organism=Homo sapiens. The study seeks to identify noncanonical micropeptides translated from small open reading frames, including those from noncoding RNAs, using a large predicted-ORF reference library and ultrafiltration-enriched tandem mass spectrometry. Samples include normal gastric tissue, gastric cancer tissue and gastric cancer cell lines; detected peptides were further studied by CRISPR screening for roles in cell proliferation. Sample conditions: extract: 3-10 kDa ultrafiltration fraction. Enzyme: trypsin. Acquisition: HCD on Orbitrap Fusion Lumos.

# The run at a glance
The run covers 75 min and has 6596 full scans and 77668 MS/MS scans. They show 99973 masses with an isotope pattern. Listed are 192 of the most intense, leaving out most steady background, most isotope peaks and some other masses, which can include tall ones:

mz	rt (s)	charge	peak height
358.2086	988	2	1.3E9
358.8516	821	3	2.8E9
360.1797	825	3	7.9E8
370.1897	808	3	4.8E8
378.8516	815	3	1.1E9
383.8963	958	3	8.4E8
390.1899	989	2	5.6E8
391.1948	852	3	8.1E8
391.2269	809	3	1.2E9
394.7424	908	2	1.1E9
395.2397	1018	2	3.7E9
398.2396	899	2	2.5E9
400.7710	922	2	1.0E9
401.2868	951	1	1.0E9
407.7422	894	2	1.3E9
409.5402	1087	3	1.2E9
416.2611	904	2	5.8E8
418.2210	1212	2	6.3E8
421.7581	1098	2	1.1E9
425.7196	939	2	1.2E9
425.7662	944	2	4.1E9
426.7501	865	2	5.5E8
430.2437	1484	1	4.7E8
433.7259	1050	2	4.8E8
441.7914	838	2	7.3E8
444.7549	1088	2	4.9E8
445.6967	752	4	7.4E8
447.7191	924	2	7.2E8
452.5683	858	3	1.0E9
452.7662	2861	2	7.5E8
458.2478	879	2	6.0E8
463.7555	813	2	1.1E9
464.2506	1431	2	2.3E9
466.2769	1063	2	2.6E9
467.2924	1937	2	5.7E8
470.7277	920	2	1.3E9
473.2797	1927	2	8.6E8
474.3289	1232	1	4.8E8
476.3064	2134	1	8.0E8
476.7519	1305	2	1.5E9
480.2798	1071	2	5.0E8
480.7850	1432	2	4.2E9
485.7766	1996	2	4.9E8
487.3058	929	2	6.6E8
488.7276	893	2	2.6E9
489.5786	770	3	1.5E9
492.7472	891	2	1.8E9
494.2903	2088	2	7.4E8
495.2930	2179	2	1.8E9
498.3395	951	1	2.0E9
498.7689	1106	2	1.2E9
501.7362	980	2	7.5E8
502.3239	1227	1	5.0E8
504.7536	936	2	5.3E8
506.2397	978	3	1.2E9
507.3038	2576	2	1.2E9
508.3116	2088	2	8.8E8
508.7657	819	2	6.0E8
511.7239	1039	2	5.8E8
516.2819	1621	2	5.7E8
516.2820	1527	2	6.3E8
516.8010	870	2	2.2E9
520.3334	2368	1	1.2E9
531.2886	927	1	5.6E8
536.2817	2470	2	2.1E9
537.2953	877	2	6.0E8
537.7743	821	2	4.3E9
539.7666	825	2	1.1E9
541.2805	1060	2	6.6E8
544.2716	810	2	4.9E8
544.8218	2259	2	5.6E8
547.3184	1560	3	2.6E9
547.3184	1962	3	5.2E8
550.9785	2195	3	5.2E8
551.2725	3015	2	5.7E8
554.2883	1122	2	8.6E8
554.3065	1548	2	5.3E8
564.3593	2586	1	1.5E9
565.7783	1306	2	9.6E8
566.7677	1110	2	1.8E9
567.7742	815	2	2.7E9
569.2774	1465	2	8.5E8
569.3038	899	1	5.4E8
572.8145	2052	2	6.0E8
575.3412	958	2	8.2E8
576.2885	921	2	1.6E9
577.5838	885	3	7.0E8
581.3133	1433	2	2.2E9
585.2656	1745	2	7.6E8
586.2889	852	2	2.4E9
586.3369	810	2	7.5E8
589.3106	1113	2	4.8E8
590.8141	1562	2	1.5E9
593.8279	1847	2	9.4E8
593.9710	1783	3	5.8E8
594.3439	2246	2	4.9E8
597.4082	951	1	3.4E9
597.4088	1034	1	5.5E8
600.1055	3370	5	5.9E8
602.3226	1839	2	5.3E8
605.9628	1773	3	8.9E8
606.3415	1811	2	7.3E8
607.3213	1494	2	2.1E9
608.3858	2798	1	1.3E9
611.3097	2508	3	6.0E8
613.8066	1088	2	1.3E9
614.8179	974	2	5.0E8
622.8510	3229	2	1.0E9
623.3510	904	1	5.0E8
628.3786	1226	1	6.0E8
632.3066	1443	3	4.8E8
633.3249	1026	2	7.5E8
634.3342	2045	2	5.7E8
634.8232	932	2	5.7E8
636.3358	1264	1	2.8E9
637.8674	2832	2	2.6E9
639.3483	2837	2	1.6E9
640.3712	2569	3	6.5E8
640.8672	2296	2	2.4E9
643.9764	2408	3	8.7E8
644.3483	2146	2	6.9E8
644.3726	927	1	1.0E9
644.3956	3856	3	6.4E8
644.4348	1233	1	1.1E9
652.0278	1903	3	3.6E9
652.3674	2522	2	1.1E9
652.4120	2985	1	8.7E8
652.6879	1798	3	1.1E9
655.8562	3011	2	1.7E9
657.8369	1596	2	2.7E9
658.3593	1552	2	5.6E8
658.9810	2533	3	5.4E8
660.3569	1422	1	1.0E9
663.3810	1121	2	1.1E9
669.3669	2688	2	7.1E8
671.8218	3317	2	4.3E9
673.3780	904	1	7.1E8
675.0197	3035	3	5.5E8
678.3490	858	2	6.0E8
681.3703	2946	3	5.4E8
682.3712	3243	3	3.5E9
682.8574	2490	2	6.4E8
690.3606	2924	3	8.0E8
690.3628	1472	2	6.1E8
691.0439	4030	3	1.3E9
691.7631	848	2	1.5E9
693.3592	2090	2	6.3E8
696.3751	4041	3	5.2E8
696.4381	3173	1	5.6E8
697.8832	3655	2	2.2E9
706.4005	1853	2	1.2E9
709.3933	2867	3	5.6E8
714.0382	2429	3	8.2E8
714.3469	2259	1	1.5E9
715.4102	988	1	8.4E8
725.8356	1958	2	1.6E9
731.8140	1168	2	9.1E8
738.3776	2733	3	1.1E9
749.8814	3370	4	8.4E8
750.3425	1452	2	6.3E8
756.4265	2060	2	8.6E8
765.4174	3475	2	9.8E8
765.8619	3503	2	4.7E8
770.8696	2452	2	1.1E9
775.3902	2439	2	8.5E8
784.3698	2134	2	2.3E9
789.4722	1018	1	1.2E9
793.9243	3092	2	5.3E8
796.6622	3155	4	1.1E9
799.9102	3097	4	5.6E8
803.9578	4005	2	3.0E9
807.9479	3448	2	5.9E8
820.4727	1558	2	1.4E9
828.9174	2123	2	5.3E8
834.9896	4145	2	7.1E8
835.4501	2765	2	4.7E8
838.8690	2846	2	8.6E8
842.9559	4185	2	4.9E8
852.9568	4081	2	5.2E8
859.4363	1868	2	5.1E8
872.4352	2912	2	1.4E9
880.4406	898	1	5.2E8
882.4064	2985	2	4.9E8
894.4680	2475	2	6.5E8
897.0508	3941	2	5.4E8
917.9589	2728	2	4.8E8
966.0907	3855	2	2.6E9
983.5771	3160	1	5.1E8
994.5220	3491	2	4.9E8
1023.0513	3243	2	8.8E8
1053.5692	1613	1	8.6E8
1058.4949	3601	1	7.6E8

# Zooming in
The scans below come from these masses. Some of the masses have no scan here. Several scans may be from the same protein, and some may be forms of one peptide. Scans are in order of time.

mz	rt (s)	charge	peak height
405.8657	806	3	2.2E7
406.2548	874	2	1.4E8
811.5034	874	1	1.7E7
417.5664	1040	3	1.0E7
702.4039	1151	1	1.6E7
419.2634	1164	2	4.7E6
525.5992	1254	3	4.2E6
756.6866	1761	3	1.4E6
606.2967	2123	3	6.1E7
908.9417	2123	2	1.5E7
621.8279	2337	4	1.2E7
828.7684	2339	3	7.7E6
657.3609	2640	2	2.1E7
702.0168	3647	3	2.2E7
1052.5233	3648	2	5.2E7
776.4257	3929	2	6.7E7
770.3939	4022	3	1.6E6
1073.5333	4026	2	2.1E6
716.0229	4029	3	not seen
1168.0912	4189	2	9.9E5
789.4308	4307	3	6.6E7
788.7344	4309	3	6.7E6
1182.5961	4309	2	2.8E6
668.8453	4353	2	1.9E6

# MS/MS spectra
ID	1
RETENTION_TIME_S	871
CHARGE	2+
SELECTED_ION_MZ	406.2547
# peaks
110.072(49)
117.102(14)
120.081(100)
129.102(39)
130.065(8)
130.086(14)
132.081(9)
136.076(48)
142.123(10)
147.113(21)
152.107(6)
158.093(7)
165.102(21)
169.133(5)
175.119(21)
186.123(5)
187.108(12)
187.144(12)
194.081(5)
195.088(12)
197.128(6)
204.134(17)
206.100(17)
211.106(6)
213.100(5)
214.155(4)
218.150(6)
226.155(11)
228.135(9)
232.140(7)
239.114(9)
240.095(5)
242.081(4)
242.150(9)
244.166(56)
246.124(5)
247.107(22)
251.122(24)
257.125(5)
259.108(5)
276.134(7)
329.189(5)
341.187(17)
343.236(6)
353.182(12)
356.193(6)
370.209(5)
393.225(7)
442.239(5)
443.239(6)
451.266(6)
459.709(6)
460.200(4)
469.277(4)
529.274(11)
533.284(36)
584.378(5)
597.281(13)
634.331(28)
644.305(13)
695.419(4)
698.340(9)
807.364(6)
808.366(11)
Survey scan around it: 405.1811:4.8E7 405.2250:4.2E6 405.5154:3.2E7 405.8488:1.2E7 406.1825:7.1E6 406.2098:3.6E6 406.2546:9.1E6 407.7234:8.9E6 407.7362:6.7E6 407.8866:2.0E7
Peak assignments:
147.113	y_1
244.166	y_2
343.236	y_3
584.378	y_5
228.135	b_2
356.193	b_3
469.277	b_4
129.102	y_1-H2O
130.086	y_1-NH3
226.155	y_2-H2O
211.106	b_2-NH3
451.266	b_4-H2O
Peptide call: VQQLVPK (prob. 99%)

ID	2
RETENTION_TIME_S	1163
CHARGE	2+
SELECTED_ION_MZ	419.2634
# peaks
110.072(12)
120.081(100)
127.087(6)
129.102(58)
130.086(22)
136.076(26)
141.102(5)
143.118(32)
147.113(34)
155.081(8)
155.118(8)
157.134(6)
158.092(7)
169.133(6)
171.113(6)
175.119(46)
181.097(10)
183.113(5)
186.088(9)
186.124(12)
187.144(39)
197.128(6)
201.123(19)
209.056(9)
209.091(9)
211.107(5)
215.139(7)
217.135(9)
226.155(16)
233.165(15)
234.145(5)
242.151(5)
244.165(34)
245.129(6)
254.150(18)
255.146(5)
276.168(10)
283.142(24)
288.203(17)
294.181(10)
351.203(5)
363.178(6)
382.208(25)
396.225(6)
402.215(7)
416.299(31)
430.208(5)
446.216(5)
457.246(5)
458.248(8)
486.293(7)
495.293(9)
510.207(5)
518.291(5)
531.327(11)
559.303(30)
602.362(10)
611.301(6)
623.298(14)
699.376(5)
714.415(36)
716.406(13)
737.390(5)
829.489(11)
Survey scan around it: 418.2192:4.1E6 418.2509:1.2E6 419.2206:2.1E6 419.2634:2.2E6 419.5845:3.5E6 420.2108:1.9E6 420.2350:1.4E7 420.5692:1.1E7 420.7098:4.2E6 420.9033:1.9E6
Compared with scan 1, the neutral mass is about 26.02 Da heavier. The peaks in common include scan 1's y_1 and y_2. Shifted by that mass: scan 1's b_2 to 254.150, b_3 to 382.208, b_4 to 495.293.
Peak assignments:
147.113	y_1
244.165	y_2
254.150	b_2
382.208	b_3
495.293	b_4
129.102	y_1-H2O
130.086	y_1-NH3
226.155	a_2
Peptide call: (+26.02)-VQQLVPK (prob. 90%)

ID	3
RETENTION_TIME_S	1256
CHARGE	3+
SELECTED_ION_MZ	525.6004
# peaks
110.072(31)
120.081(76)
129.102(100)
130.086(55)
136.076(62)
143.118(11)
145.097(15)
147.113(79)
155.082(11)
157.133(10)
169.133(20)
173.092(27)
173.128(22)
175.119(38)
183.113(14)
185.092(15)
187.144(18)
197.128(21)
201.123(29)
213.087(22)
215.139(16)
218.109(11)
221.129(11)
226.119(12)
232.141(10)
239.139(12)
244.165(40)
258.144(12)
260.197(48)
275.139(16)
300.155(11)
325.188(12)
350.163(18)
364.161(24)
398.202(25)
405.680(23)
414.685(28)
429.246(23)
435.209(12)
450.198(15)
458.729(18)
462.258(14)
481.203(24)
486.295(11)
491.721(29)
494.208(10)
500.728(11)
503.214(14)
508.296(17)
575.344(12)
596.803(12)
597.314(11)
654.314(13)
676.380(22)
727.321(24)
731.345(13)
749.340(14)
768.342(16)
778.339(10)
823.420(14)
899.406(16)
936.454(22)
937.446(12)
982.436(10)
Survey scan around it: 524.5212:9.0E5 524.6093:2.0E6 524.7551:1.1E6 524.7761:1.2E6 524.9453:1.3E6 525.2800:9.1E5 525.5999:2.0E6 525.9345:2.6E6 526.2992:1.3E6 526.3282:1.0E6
Peak assignments:
147.113	y_1
260.197	y_2
462.258	y_4
575.344	y_5
676.380	y_6
435.209	b_3
218.109	b_3^2
727.321	b_5
364.161	b_5^2
414.685	b_6^2
899.406	b_7
450.198	b_7^2
500.728	b_8^2
129.102	y_1-H2O
130.086	y_1-NH3
405.680	b_6-H2O^2
982.436	b_8-H2O
491.721	b_8-H2O^2
110.072	H immonium
136.076	Y immonium
Peptide call: (+26.02)-HRDYETATLSDIK (prob. 60%)

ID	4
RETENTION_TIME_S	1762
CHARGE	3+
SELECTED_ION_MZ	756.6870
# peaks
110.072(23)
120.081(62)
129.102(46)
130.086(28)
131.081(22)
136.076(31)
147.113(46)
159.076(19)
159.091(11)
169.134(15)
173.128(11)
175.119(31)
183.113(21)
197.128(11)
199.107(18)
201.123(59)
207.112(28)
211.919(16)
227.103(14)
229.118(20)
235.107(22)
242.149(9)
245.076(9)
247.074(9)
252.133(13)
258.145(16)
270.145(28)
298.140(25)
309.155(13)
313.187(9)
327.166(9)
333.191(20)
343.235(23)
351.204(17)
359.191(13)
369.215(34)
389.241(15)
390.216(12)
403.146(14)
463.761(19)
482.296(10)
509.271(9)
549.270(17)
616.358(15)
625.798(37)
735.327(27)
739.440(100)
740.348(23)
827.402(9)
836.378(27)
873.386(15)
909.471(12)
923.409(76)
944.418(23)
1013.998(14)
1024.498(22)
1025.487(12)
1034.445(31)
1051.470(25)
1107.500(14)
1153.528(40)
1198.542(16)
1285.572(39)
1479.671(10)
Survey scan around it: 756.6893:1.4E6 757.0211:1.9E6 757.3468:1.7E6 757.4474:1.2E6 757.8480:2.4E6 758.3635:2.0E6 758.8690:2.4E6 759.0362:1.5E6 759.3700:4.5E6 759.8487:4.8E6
Peak assignments:
147.113	y_1
359.191	y_3
827.402	y_7
1153.528	y_10
740.348	y_13^2
159.076	b_2
403.146	b_4
129.102	y_1-H2O
130.086	y_1-NH3
131.081	a_2
309.155	int(PTQ-H2O)
327.166	int(PTQ)
110.072	H immonium
120.081	F immonium
Peptide call: SAEDVSTVPTQPDNPFSHPDK (prob. 90%)
Probable second peptide in the scan: EVSFQSTGESEWK, charge 2, m/z 757.35; its peaks: b_2 229.118, y_2 333.191, y_4 549.270, y_6 735.327, b_8 836.378, y_8 923.409, y_9 1051.470, y_10 1198.542, y_11 1285.572

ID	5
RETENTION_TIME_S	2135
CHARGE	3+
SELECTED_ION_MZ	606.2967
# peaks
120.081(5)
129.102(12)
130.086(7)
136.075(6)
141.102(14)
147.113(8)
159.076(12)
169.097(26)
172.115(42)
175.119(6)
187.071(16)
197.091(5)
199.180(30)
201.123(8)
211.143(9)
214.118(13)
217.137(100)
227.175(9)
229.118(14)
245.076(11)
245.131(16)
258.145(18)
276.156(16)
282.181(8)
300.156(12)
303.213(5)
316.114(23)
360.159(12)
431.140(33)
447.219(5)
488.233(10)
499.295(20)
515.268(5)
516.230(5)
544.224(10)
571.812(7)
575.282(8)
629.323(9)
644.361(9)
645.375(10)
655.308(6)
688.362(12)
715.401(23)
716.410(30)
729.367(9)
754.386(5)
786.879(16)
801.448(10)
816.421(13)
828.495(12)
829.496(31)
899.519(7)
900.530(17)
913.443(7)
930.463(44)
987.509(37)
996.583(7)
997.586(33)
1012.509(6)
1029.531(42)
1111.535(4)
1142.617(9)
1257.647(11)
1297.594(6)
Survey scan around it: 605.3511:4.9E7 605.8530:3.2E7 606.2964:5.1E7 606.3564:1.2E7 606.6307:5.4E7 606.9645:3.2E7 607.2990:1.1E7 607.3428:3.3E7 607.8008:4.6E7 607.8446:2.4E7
Peak assignments:
147.113	y_1
276.156	y_2
488.233	y_4
816.421	y_7
930.463	y_8
1029.531	y_9
515.268	y_9^2
1142.617	y_10
571.812	y_10^2
1257.647	y_11
629.323	y_11^2
729.367	y_13^2
786.879	y_14^2
245.131	b_2
360.159	b_3
129.102	y_1-H2O
130.086	y_1-NH3
258.145	y_2-H2O
913.443	y_8-NH3
1012.509	y_9-NH3
217.137	a_2
300.156	int(LDA)
316.114	int(DAE)
431.140	int(DAED)
Peptide call: MLDAEDIVNTARPDEK (prob. 99%)

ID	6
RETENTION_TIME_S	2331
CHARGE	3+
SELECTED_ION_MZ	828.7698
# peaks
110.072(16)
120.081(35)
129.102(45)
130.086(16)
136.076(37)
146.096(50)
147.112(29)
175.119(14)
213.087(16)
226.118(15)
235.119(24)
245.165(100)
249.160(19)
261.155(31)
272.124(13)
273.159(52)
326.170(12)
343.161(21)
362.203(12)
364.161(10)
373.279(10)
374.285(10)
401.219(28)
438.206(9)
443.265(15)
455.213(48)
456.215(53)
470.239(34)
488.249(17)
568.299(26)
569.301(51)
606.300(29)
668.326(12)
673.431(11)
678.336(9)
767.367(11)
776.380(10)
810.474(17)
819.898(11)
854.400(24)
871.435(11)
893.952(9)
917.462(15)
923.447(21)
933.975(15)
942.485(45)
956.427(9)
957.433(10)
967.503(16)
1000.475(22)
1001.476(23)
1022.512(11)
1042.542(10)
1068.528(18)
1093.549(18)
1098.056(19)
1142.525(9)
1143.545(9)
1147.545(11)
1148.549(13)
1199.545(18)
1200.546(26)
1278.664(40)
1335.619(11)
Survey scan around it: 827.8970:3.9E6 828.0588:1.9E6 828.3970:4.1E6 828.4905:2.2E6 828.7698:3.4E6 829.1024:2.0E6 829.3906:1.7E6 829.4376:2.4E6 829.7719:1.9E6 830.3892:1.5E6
Peak assignments:
147.112	y_1
261.155	y_2
362.203	y_3
767.367	y_6
854.400	y_7
1068.528	y_9
1278.664	y_11
893.952	y_15^2
942.485	y_16^2
1042.542	y_18^2
273.159	b_2
401.219	b_3
488.249	b_4
129.102	y_1-H2O
130.086	y_1-NH3
933.975	y_16-NH3^2
1098.056	y_19-NH3^2
470.239	b_4-H2O
245.165	a_2
235.119	int(PH)
364.161	int(PHE)
606.300	int(PHENK)
110.072	H immonium
120.081	F immonium
136.076	Y immonium
Peptide call: (+26.02)-VFQSLPHENKPLTLSNYQTNK (prob. 85%)

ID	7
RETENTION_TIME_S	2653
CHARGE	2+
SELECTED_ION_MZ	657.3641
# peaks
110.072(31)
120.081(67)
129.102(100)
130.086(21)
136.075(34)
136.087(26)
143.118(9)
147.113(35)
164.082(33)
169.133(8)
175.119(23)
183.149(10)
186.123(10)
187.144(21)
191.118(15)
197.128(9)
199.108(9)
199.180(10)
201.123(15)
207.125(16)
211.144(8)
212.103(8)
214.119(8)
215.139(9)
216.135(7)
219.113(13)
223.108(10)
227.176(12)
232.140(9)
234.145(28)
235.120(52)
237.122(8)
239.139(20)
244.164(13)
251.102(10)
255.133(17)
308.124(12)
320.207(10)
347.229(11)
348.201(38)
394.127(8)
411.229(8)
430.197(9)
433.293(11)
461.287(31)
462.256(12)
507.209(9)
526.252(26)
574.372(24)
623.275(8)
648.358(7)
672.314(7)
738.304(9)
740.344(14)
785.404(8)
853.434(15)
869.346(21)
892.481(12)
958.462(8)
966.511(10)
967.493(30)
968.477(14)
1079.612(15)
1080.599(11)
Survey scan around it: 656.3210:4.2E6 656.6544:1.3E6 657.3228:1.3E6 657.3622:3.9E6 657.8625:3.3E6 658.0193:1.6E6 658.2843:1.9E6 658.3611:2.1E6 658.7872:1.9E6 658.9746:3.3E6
Peak assignments:
147.113	y_1
234.145	y_2
347.229	y_3
462.256	y_4
740.344	y_6
853.434	y_7
966.511	y_8
1079.612	y_9
164.082	b_1
235.120	b_2
348.201	b_3
461.287	b_4
574.372	b_5
967.493	b_8
129.102	y_1-H2O
130.086	y_1-NH3
216.135	y_2-H2O
136.087	a_1
207.125	a_2
320.207	a_3
433.293	a_4
648.358	precursor-H2O^2
199.180	int(LI-CO)
201.123	int(LS)
227.176	int(LI)
394.127	int(YDD)
507.209	int(IYDD)
110.072	H immonium
136.075	Y immonium
Peptide call: (+26.02)-HALIIYDDLSK (prob. 90%)

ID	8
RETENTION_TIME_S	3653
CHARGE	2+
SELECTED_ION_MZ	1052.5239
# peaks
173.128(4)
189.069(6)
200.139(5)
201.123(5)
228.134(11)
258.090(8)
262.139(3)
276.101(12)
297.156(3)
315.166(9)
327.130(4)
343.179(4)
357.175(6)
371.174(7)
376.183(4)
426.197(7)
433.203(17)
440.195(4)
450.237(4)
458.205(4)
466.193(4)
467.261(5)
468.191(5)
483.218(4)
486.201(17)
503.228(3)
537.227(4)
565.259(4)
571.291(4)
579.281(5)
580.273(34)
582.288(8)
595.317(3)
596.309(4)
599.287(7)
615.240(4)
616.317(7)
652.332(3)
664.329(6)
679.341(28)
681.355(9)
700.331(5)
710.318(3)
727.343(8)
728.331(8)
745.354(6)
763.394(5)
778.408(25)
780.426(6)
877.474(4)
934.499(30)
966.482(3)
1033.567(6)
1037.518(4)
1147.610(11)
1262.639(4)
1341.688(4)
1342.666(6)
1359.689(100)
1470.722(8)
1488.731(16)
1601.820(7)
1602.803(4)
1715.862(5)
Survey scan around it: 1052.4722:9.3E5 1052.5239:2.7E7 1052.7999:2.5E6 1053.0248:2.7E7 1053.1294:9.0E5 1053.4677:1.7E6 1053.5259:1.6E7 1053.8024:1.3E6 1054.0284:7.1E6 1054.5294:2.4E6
Peak assignments:
262.139	y_2
376.183	y_3
433.203	y_4
580.273	y_5
679.341	y_6
778.408	y_7
877.474	y_8
934.499	y_9
1033.567	y_10
1147.610	y_11
1262.639	y_12
1359.689	y_13
1488.731	y_14
1601.820	y_15
1715.862	y_16
189.069	b_2
276.101	b_3
503.228	b_5
616.317	b_6
745.354	b_7
1341.688	y_13-H2O
1342.666	y_13-NH3
1470.722	y_14-H2O
258.090	b_3-H2O
371.174	b_4-H2O
486.201	b_5-NH3
599.287	b_6-NH3
727.343	b_7-H2O
728.331	b_7-NH3
173.128	int(SL-CO)
200.139	int(LN-CO)
201.123	int(SL)
228.134	int(LN)
297.156	int(SLN-H2O)
315.166	int(SLN)
327.130	int(PDN)
357.175	int(NLE)
426.197	int(PDNV)
483.218	int(PDNVG)
582.288	int(PDNVGV)
Peptide call: GMSLNLEPDNVGVVVFGNDK (prob. 99%)

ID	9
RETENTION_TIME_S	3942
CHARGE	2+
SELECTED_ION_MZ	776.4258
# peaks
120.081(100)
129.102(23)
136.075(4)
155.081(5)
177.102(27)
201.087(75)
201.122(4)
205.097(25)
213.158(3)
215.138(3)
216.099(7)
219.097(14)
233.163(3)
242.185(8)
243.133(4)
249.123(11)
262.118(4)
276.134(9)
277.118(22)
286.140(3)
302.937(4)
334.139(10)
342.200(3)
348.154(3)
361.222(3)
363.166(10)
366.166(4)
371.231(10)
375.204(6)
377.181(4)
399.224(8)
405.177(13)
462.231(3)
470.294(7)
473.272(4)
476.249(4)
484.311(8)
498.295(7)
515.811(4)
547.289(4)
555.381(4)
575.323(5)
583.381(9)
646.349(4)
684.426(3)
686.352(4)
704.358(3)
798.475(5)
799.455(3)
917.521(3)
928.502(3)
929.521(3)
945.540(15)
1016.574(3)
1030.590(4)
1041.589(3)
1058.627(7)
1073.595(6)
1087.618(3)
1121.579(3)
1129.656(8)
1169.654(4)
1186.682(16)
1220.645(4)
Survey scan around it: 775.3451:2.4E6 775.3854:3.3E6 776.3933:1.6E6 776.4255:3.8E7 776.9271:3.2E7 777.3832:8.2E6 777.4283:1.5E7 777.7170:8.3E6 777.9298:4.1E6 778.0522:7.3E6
Peak assignments:
219.097	y_2
366.166	y_3
242.185	b_2
371.231	b_3
484.311	b_4
583.381	b_5
684.426	b_6
798.475	b_7
945.540	b_8
473.272	b_8^2
1058.627	b_9
1129.656	b_10
1186.682	b_11
201.087	y_2-H2O
348.154	y_3-H2O
405.177	y_4-H2O
928.502	b_8-NH3
1041.589	b_9-NH3
1169.654	b_11-NH3
177.102	int(GF-CO)
201.122	int(VT)
205.097	int(GF)
213.158	int(IV)
215.138	int(EI-CO)
216.099	int(TN)
243.133	int(EI)
249.123	int(FE-CO)
262.118	int(NF)
276.134	int(AGF)
277.118	int(FE)
334.139	int(GFE)
342.200	int(EIV)
363.166	int(TNF)
375.204	int(NFL)
462.231	int(VTNF)
470.294	int(KEIV)
476.249	int(TNFL)
120.081	F immonium
Peptide call: LKEIVTNFLAGFEA (prob. 99%)

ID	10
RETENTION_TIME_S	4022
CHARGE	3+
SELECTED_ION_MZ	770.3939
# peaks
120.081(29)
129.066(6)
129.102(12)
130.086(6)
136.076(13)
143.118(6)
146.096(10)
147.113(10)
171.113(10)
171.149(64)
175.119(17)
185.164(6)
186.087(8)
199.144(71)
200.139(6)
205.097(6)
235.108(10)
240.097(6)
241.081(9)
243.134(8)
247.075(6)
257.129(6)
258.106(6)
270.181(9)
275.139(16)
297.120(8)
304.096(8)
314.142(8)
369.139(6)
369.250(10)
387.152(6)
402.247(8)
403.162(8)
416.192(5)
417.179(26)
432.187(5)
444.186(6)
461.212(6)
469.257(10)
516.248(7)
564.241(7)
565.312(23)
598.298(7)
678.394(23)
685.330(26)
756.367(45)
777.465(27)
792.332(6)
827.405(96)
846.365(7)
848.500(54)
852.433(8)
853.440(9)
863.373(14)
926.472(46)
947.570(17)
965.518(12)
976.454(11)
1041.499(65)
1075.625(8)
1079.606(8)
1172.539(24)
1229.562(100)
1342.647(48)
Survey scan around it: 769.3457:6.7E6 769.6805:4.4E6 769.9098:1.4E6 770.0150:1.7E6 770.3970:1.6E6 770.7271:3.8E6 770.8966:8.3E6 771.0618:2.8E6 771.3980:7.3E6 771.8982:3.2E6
Peak assignments:
175.119	y_1
402.247	y_4
565.312	y_5
678.394	y_6
777.465	y_7
848.500	y_8
947.570	y_9
1075.625	y_10
186.087	b_2
314.142	b_3
564.241	b_5
792.332	b_7
863.373	b_8
976.454	b_9
297.120	b_3-NH3
270.181	int(VAV)
369.139	int(EEQ-H2O)
387.152	int(EEQ)
136.076	Y immonium
Peptide call: QGQYSPMAIEEQVAVIYAGVR (prob. 99%)
Probable second peptide in the scan: VVIGMDVAASEFFR, charge 2, m/z 770.90; its peaks: b_2 199.144, b_4 369.250, y_3 469.257, y_4 598.298, y_5 685.330, y_6 756.367, y_7 827.405, y_8 926.472, y_9 1041.499, y_10 1172.539, y_11 1229.562, y_12 1342.647

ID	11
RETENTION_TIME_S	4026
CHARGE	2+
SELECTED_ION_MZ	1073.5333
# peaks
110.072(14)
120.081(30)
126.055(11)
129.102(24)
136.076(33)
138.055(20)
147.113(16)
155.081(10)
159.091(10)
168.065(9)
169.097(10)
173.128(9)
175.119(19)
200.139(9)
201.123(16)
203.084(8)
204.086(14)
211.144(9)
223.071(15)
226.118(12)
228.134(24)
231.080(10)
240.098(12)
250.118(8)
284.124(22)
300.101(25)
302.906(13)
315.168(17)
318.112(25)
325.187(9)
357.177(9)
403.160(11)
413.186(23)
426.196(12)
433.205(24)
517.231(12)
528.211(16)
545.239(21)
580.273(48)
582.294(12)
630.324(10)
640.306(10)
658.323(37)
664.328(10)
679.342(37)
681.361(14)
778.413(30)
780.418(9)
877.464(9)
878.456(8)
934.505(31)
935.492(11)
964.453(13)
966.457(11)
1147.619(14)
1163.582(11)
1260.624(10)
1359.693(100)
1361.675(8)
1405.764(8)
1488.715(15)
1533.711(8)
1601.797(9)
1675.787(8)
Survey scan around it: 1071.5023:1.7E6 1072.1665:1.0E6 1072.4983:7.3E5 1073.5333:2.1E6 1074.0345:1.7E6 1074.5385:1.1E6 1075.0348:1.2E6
Compared with scan 8, this peptide measures about 42.02 Da heavier. The peaks in common include scan 8's y_4, y_5, y_6, y_7, y_9, y_11 and y_13. Shifted by that mass: scan 8's b_3 to 318.112, b_5 to 545.239, b_6 to 658.323.
Peak assignments:
147.113	y_1
433.205	y_4
580.273	y_5
679.342	y_6
778.413	y_7
934.505	y_9
1147.619	y_11
1359.693	y_13
231.080	b_2
318.112	b_3
545.239	b_5
658.323	b_6
129.102	y_1-H2O
300.101	b_3-H2O
413.186	b_4-H2O
528.211	b_5-NH3
640.306	b_6-H2O
203.084	a_2
630.324	a_6
173.128	int(SL-CO)
200.139	int(LN-CO)
201.123	int(SL)
228.134	int(LN)
315.168	int(SLN)
357.177	int(NLE)
426.196	int(PDNV)
120.081	F immonium
Peptide call: (+26.02)-GM(+15.99)SLNLEPDNVGVVVFGNDK (prob. 85%)

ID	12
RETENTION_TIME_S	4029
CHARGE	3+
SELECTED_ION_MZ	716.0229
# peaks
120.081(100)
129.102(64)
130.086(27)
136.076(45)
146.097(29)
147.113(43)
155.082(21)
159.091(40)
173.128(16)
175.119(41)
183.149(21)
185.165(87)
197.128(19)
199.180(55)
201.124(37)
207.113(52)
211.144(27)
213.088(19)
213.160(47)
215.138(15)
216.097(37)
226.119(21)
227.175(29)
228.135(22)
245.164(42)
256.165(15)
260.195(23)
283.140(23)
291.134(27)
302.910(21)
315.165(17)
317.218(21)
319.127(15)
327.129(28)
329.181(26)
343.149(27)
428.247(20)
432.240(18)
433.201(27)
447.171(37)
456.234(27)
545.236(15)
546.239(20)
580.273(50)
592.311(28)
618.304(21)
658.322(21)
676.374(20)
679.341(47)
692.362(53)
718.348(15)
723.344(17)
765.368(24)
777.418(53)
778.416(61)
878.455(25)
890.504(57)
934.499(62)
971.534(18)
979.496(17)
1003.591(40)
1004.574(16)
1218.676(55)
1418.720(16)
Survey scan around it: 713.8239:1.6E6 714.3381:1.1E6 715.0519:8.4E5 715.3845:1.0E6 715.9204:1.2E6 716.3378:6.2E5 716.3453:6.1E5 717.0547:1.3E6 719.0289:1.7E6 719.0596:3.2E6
Peak assignments:
147.113	y_1
433.201	y_4
580.273	y_5
679.341	y_6
778.416	y_7
934.499	y_9
545.236	b_5
658.322	b_6
129.102	y_1-H2O
130.086	y_1-NH3
256.165	int(VGV)
315.165	int(SLN)
327.129	int(PDN)
428.247	int(SLNL)
120.081	F immonium
Peptide call: (+26.02)-GM(+15.99)SLNLEPDNVGVVVFGNDK (prob. 35%)

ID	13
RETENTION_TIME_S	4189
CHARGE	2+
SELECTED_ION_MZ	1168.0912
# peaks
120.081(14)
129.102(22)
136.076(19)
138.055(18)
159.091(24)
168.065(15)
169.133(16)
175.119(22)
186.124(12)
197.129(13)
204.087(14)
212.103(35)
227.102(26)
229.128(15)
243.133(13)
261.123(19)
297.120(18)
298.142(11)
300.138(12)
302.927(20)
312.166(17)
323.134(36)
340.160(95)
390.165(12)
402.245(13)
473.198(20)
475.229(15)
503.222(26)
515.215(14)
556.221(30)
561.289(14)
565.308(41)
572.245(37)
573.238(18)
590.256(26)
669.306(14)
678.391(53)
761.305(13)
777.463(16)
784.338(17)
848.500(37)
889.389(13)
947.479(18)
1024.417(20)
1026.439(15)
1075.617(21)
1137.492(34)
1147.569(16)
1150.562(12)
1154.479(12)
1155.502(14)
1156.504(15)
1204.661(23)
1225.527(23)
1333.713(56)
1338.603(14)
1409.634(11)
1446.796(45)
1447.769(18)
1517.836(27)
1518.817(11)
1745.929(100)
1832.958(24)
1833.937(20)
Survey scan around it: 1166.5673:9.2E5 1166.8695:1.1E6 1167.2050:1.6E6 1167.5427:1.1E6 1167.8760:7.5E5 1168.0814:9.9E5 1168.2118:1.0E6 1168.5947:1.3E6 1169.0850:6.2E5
Compared with scan 10, this peptide measures about 26.01 Da heavier. The peaks in common include that scan's y_1, y_4, y_5, y_6, y_7, y_8 and y_10. Shifted by that mass: scan 10's b_5 to 590.256, b_8 to 889.389.
Peak assignments:
175.119	y_1
402.245	y_4
565.308	y_5
678.391	y_6
777.463	y_7
848.500	y_8
1075.617	y_10
1204.661	y_11
1333.713	y_12
1446.796	y_13
1517.836	y_14
1745.929	y_16
1832.958	y_17
212.103	b_2
340.160	b_3
503.222	b_4
590.256	b_5
889.389	b_8
323.134	b_3-NH3
572.245	b_5-H2O
573.238	b_5-NH3
669.306	b_6-H2O
312.166	a_3
475.229	a_4
243.133	int(IE)
300.138	int(PMA)
136.076	Y immonium
Peptide call: (+26.02)-QGQYSPMAIEEQVAVIYAGVR (prob. 90%)

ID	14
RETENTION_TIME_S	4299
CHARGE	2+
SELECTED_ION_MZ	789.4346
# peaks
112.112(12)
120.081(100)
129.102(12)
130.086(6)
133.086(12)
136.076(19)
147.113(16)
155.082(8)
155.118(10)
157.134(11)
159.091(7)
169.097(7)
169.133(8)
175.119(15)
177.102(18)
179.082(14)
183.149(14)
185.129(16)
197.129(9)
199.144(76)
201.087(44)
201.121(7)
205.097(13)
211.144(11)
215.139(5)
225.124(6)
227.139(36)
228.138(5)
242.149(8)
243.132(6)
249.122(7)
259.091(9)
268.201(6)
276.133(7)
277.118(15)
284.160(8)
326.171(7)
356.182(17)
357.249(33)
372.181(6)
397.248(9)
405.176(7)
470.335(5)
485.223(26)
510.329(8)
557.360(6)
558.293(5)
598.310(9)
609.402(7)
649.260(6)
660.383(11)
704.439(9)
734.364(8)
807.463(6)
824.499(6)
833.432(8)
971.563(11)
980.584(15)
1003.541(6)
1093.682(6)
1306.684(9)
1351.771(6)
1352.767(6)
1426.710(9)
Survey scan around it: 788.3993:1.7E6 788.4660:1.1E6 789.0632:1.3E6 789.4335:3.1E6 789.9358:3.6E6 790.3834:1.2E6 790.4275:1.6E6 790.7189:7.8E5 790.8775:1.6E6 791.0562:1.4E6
Peak assignments:
268.201	b_2
397.248	b_3
510.329	b_4
609.402	b_5
824.499	b_7
971.563	b_8
201.087	y_2-H2O
405.176	y_4-H2O
807.463	b_7-NH3
112.112	a_1
120.081	F immonium
Peptide call: (+26.02)-LKEIVTNFLAGFEA (prob. 40%)

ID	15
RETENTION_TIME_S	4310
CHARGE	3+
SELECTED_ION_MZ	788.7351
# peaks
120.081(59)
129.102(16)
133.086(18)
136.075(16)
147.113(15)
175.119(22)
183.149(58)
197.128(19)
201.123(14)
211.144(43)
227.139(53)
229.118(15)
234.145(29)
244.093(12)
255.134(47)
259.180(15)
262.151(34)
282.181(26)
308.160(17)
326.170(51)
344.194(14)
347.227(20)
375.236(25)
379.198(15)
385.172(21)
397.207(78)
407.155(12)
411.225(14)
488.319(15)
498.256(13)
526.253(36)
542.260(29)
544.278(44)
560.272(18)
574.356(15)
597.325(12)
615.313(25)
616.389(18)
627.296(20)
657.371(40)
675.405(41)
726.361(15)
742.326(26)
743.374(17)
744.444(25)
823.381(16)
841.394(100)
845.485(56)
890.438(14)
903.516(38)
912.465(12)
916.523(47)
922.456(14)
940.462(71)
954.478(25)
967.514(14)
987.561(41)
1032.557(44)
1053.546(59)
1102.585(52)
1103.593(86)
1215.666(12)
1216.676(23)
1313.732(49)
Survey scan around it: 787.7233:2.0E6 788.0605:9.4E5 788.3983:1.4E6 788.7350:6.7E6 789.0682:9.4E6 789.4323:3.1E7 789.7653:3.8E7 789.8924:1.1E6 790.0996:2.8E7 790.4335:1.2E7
Peak assignments:
175.119	y_1
262.151	y_2
375.236	y_3
488.319	y_4
616.389	y_5
744.444	y_6
845.485	y_7
916.523	y_8
987.561	y_9
1102.585	y_10
1215.666	y_11
255.134	b_2
326.170	b_3
397.207	b_4
544.278	b_5
615.313	b_6
743.374	b_7
890.438	b_8
308.160	b_3-H2O
379.198	b_4-H2O
227.139	a_2
407.155	int(FGSD)
120.081	F immonium
Peptide call: (+26.02)-EVAAFAQFGSDLDAATQQLLSR (prob. 90%)

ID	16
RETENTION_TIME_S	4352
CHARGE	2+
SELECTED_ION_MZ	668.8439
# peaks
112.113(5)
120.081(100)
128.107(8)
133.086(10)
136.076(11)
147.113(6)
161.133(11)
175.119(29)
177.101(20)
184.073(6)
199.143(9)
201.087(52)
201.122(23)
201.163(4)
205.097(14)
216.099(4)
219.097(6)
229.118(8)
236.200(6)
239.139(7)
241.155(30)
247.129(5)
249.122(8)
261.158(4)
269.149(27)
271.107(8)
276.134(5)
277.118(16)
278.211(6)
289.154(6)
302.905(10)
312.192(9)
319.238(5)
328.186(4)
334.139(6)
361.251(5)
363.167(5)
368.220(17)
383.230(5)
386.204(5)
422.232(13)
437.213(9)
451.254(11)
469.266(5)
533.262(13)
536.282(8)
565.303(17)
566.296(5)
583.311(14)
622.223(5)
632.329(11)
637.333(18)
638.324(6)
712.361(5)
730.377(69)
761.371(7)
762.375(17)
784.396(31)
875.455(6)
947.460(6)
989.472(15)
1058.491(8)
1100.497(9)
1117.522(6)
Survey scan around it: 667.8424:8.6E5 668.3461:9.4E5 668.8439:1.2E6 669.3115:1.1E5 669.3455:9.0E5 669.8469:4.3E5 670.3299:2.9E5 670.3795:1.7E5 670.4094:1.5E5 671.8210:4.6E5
Relative to scan 9, this peptide measures about 215.16 Da lighter. Recurring here: scan 9's y_2. Shifted by that mass: scan 9's b_4 to 269.149 (b_2 here), b_5 to 368.220 (b_3 here), b_6 to 469.266 (b_4 here), b_7 to 583.311 (b_5 here), b_8 to 730.377 (b_6 here).
Peak assignments:
219.097	y_2
269.149	b_2
368.220	b_3
469.266	b_4
583.311	b_5
730.377	b_6
201.087	y_2-H2O
451.254	b_4-H2O
565.303	b_5-H2O
712.361	b_6-H2O
241.155	a_2
177.101	int(GF-CO)
201.122	int(VT)
205.097	int(GF)
216.099	int(TN)
249.122	int(FE-CO)
261.158	int(FL)
276.134	int(AGF)
277.118	int(FE)
334.139	int(GFE)
363.167	int(TNF)
120.081	F immonium
Peptide call: (+26.02)-EIVTNFLAGFEA (prob. 90%)

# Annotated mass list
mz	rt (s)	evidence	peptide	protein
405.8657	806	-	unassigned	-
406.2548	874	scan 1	VQQLVPK	ACTN4
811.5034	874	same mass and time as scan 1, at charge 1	VQQLVPK	ACTN4
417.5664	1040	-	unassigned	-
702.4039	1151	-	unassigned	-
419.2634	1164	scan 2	(+26.02)-VQQLVPK	ACTN4
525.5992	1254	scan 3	(+26.02)-HRDYETATLSDIK (uncertain)	ACTN4, if the peptide is right
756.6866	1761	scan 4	SAEDVSTVPTQPDNPFSHPDK	SYTL2
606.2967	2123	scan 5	MLDAEDIVNTARPDEK	ACTN4
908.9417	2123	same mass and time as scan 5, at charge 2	MLDAEDIVNTARPDEK	ACTN4
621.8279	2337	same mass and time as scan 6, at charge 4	(+26.02)-VFQSLPHENKPLTLSNYQTNK	CSTB
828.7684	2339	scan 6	(+26.02)-VFQSLPHENKPLTLSNYQTNK	CSTB
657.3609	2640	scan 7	(+26.02)-HALIIYDDLSK	ATP5F1A
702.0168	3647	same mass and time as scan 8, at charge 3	GMSLNLEPDNVGVVVFGNDK	ATP5F1A
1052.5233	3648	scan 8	GMSLNLEPDNVGVVVFGNDK	ATP5F1A
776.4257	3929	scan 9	LKEIVTNFLAGFEA	ATP5F1A
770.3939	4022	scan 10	QGQYSPMAIEEQVAVIYAGVR	ATP5F1A
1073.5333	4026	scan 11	(+26.02)-GM(+15.99)SLNLEPDNVGVVVFGNDK	ATP5F1A
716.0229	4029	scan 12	(+26.02)-GM(+15.99)SLNLEPDNVGVVVFGNDK (only a guess)	ATP5F1A, if the peptide is right
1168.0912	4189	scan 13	(+26.02)-QGQYSPMAIEEQVAVIYAGVR	ATP5F1A
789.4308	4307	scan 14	(+26.02)-LKEIVTNFLAGFEA (only a guess)	ATP5F1A, if the peptide is right
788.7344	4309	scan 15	(+26.02)-EVAAFAQFGSDLDAATQQLLSR	ATP5F1A
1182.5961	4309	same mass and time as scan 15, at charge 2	(+26.02)-EVAAFAQFGSDLDAATQQLLSR	ATP5F1A
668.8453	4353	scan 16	(+26.02)-EIVTNFLAGFEA	ATP5F1A

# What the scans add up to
- Scans 1, 2 and 5: 2 peptides of Alpha-actinin-4 (ACTN4, O43707). These scans cover residues 240-255 and 626-632 of its 911 residues. Scan 3 may belong here too.
- Scans 7, 8, 9, 10, 11, 13, 15 and 16: 6 peptides of ATP synthase F(1) complex subunit alpha, mitochondrial (ATP5F1A, P25705). These scans cover residues 104-123, 306-316, 442-463, 473-493 and 540-553 of its 553 residues. Scans 12 and 14 may belong here too.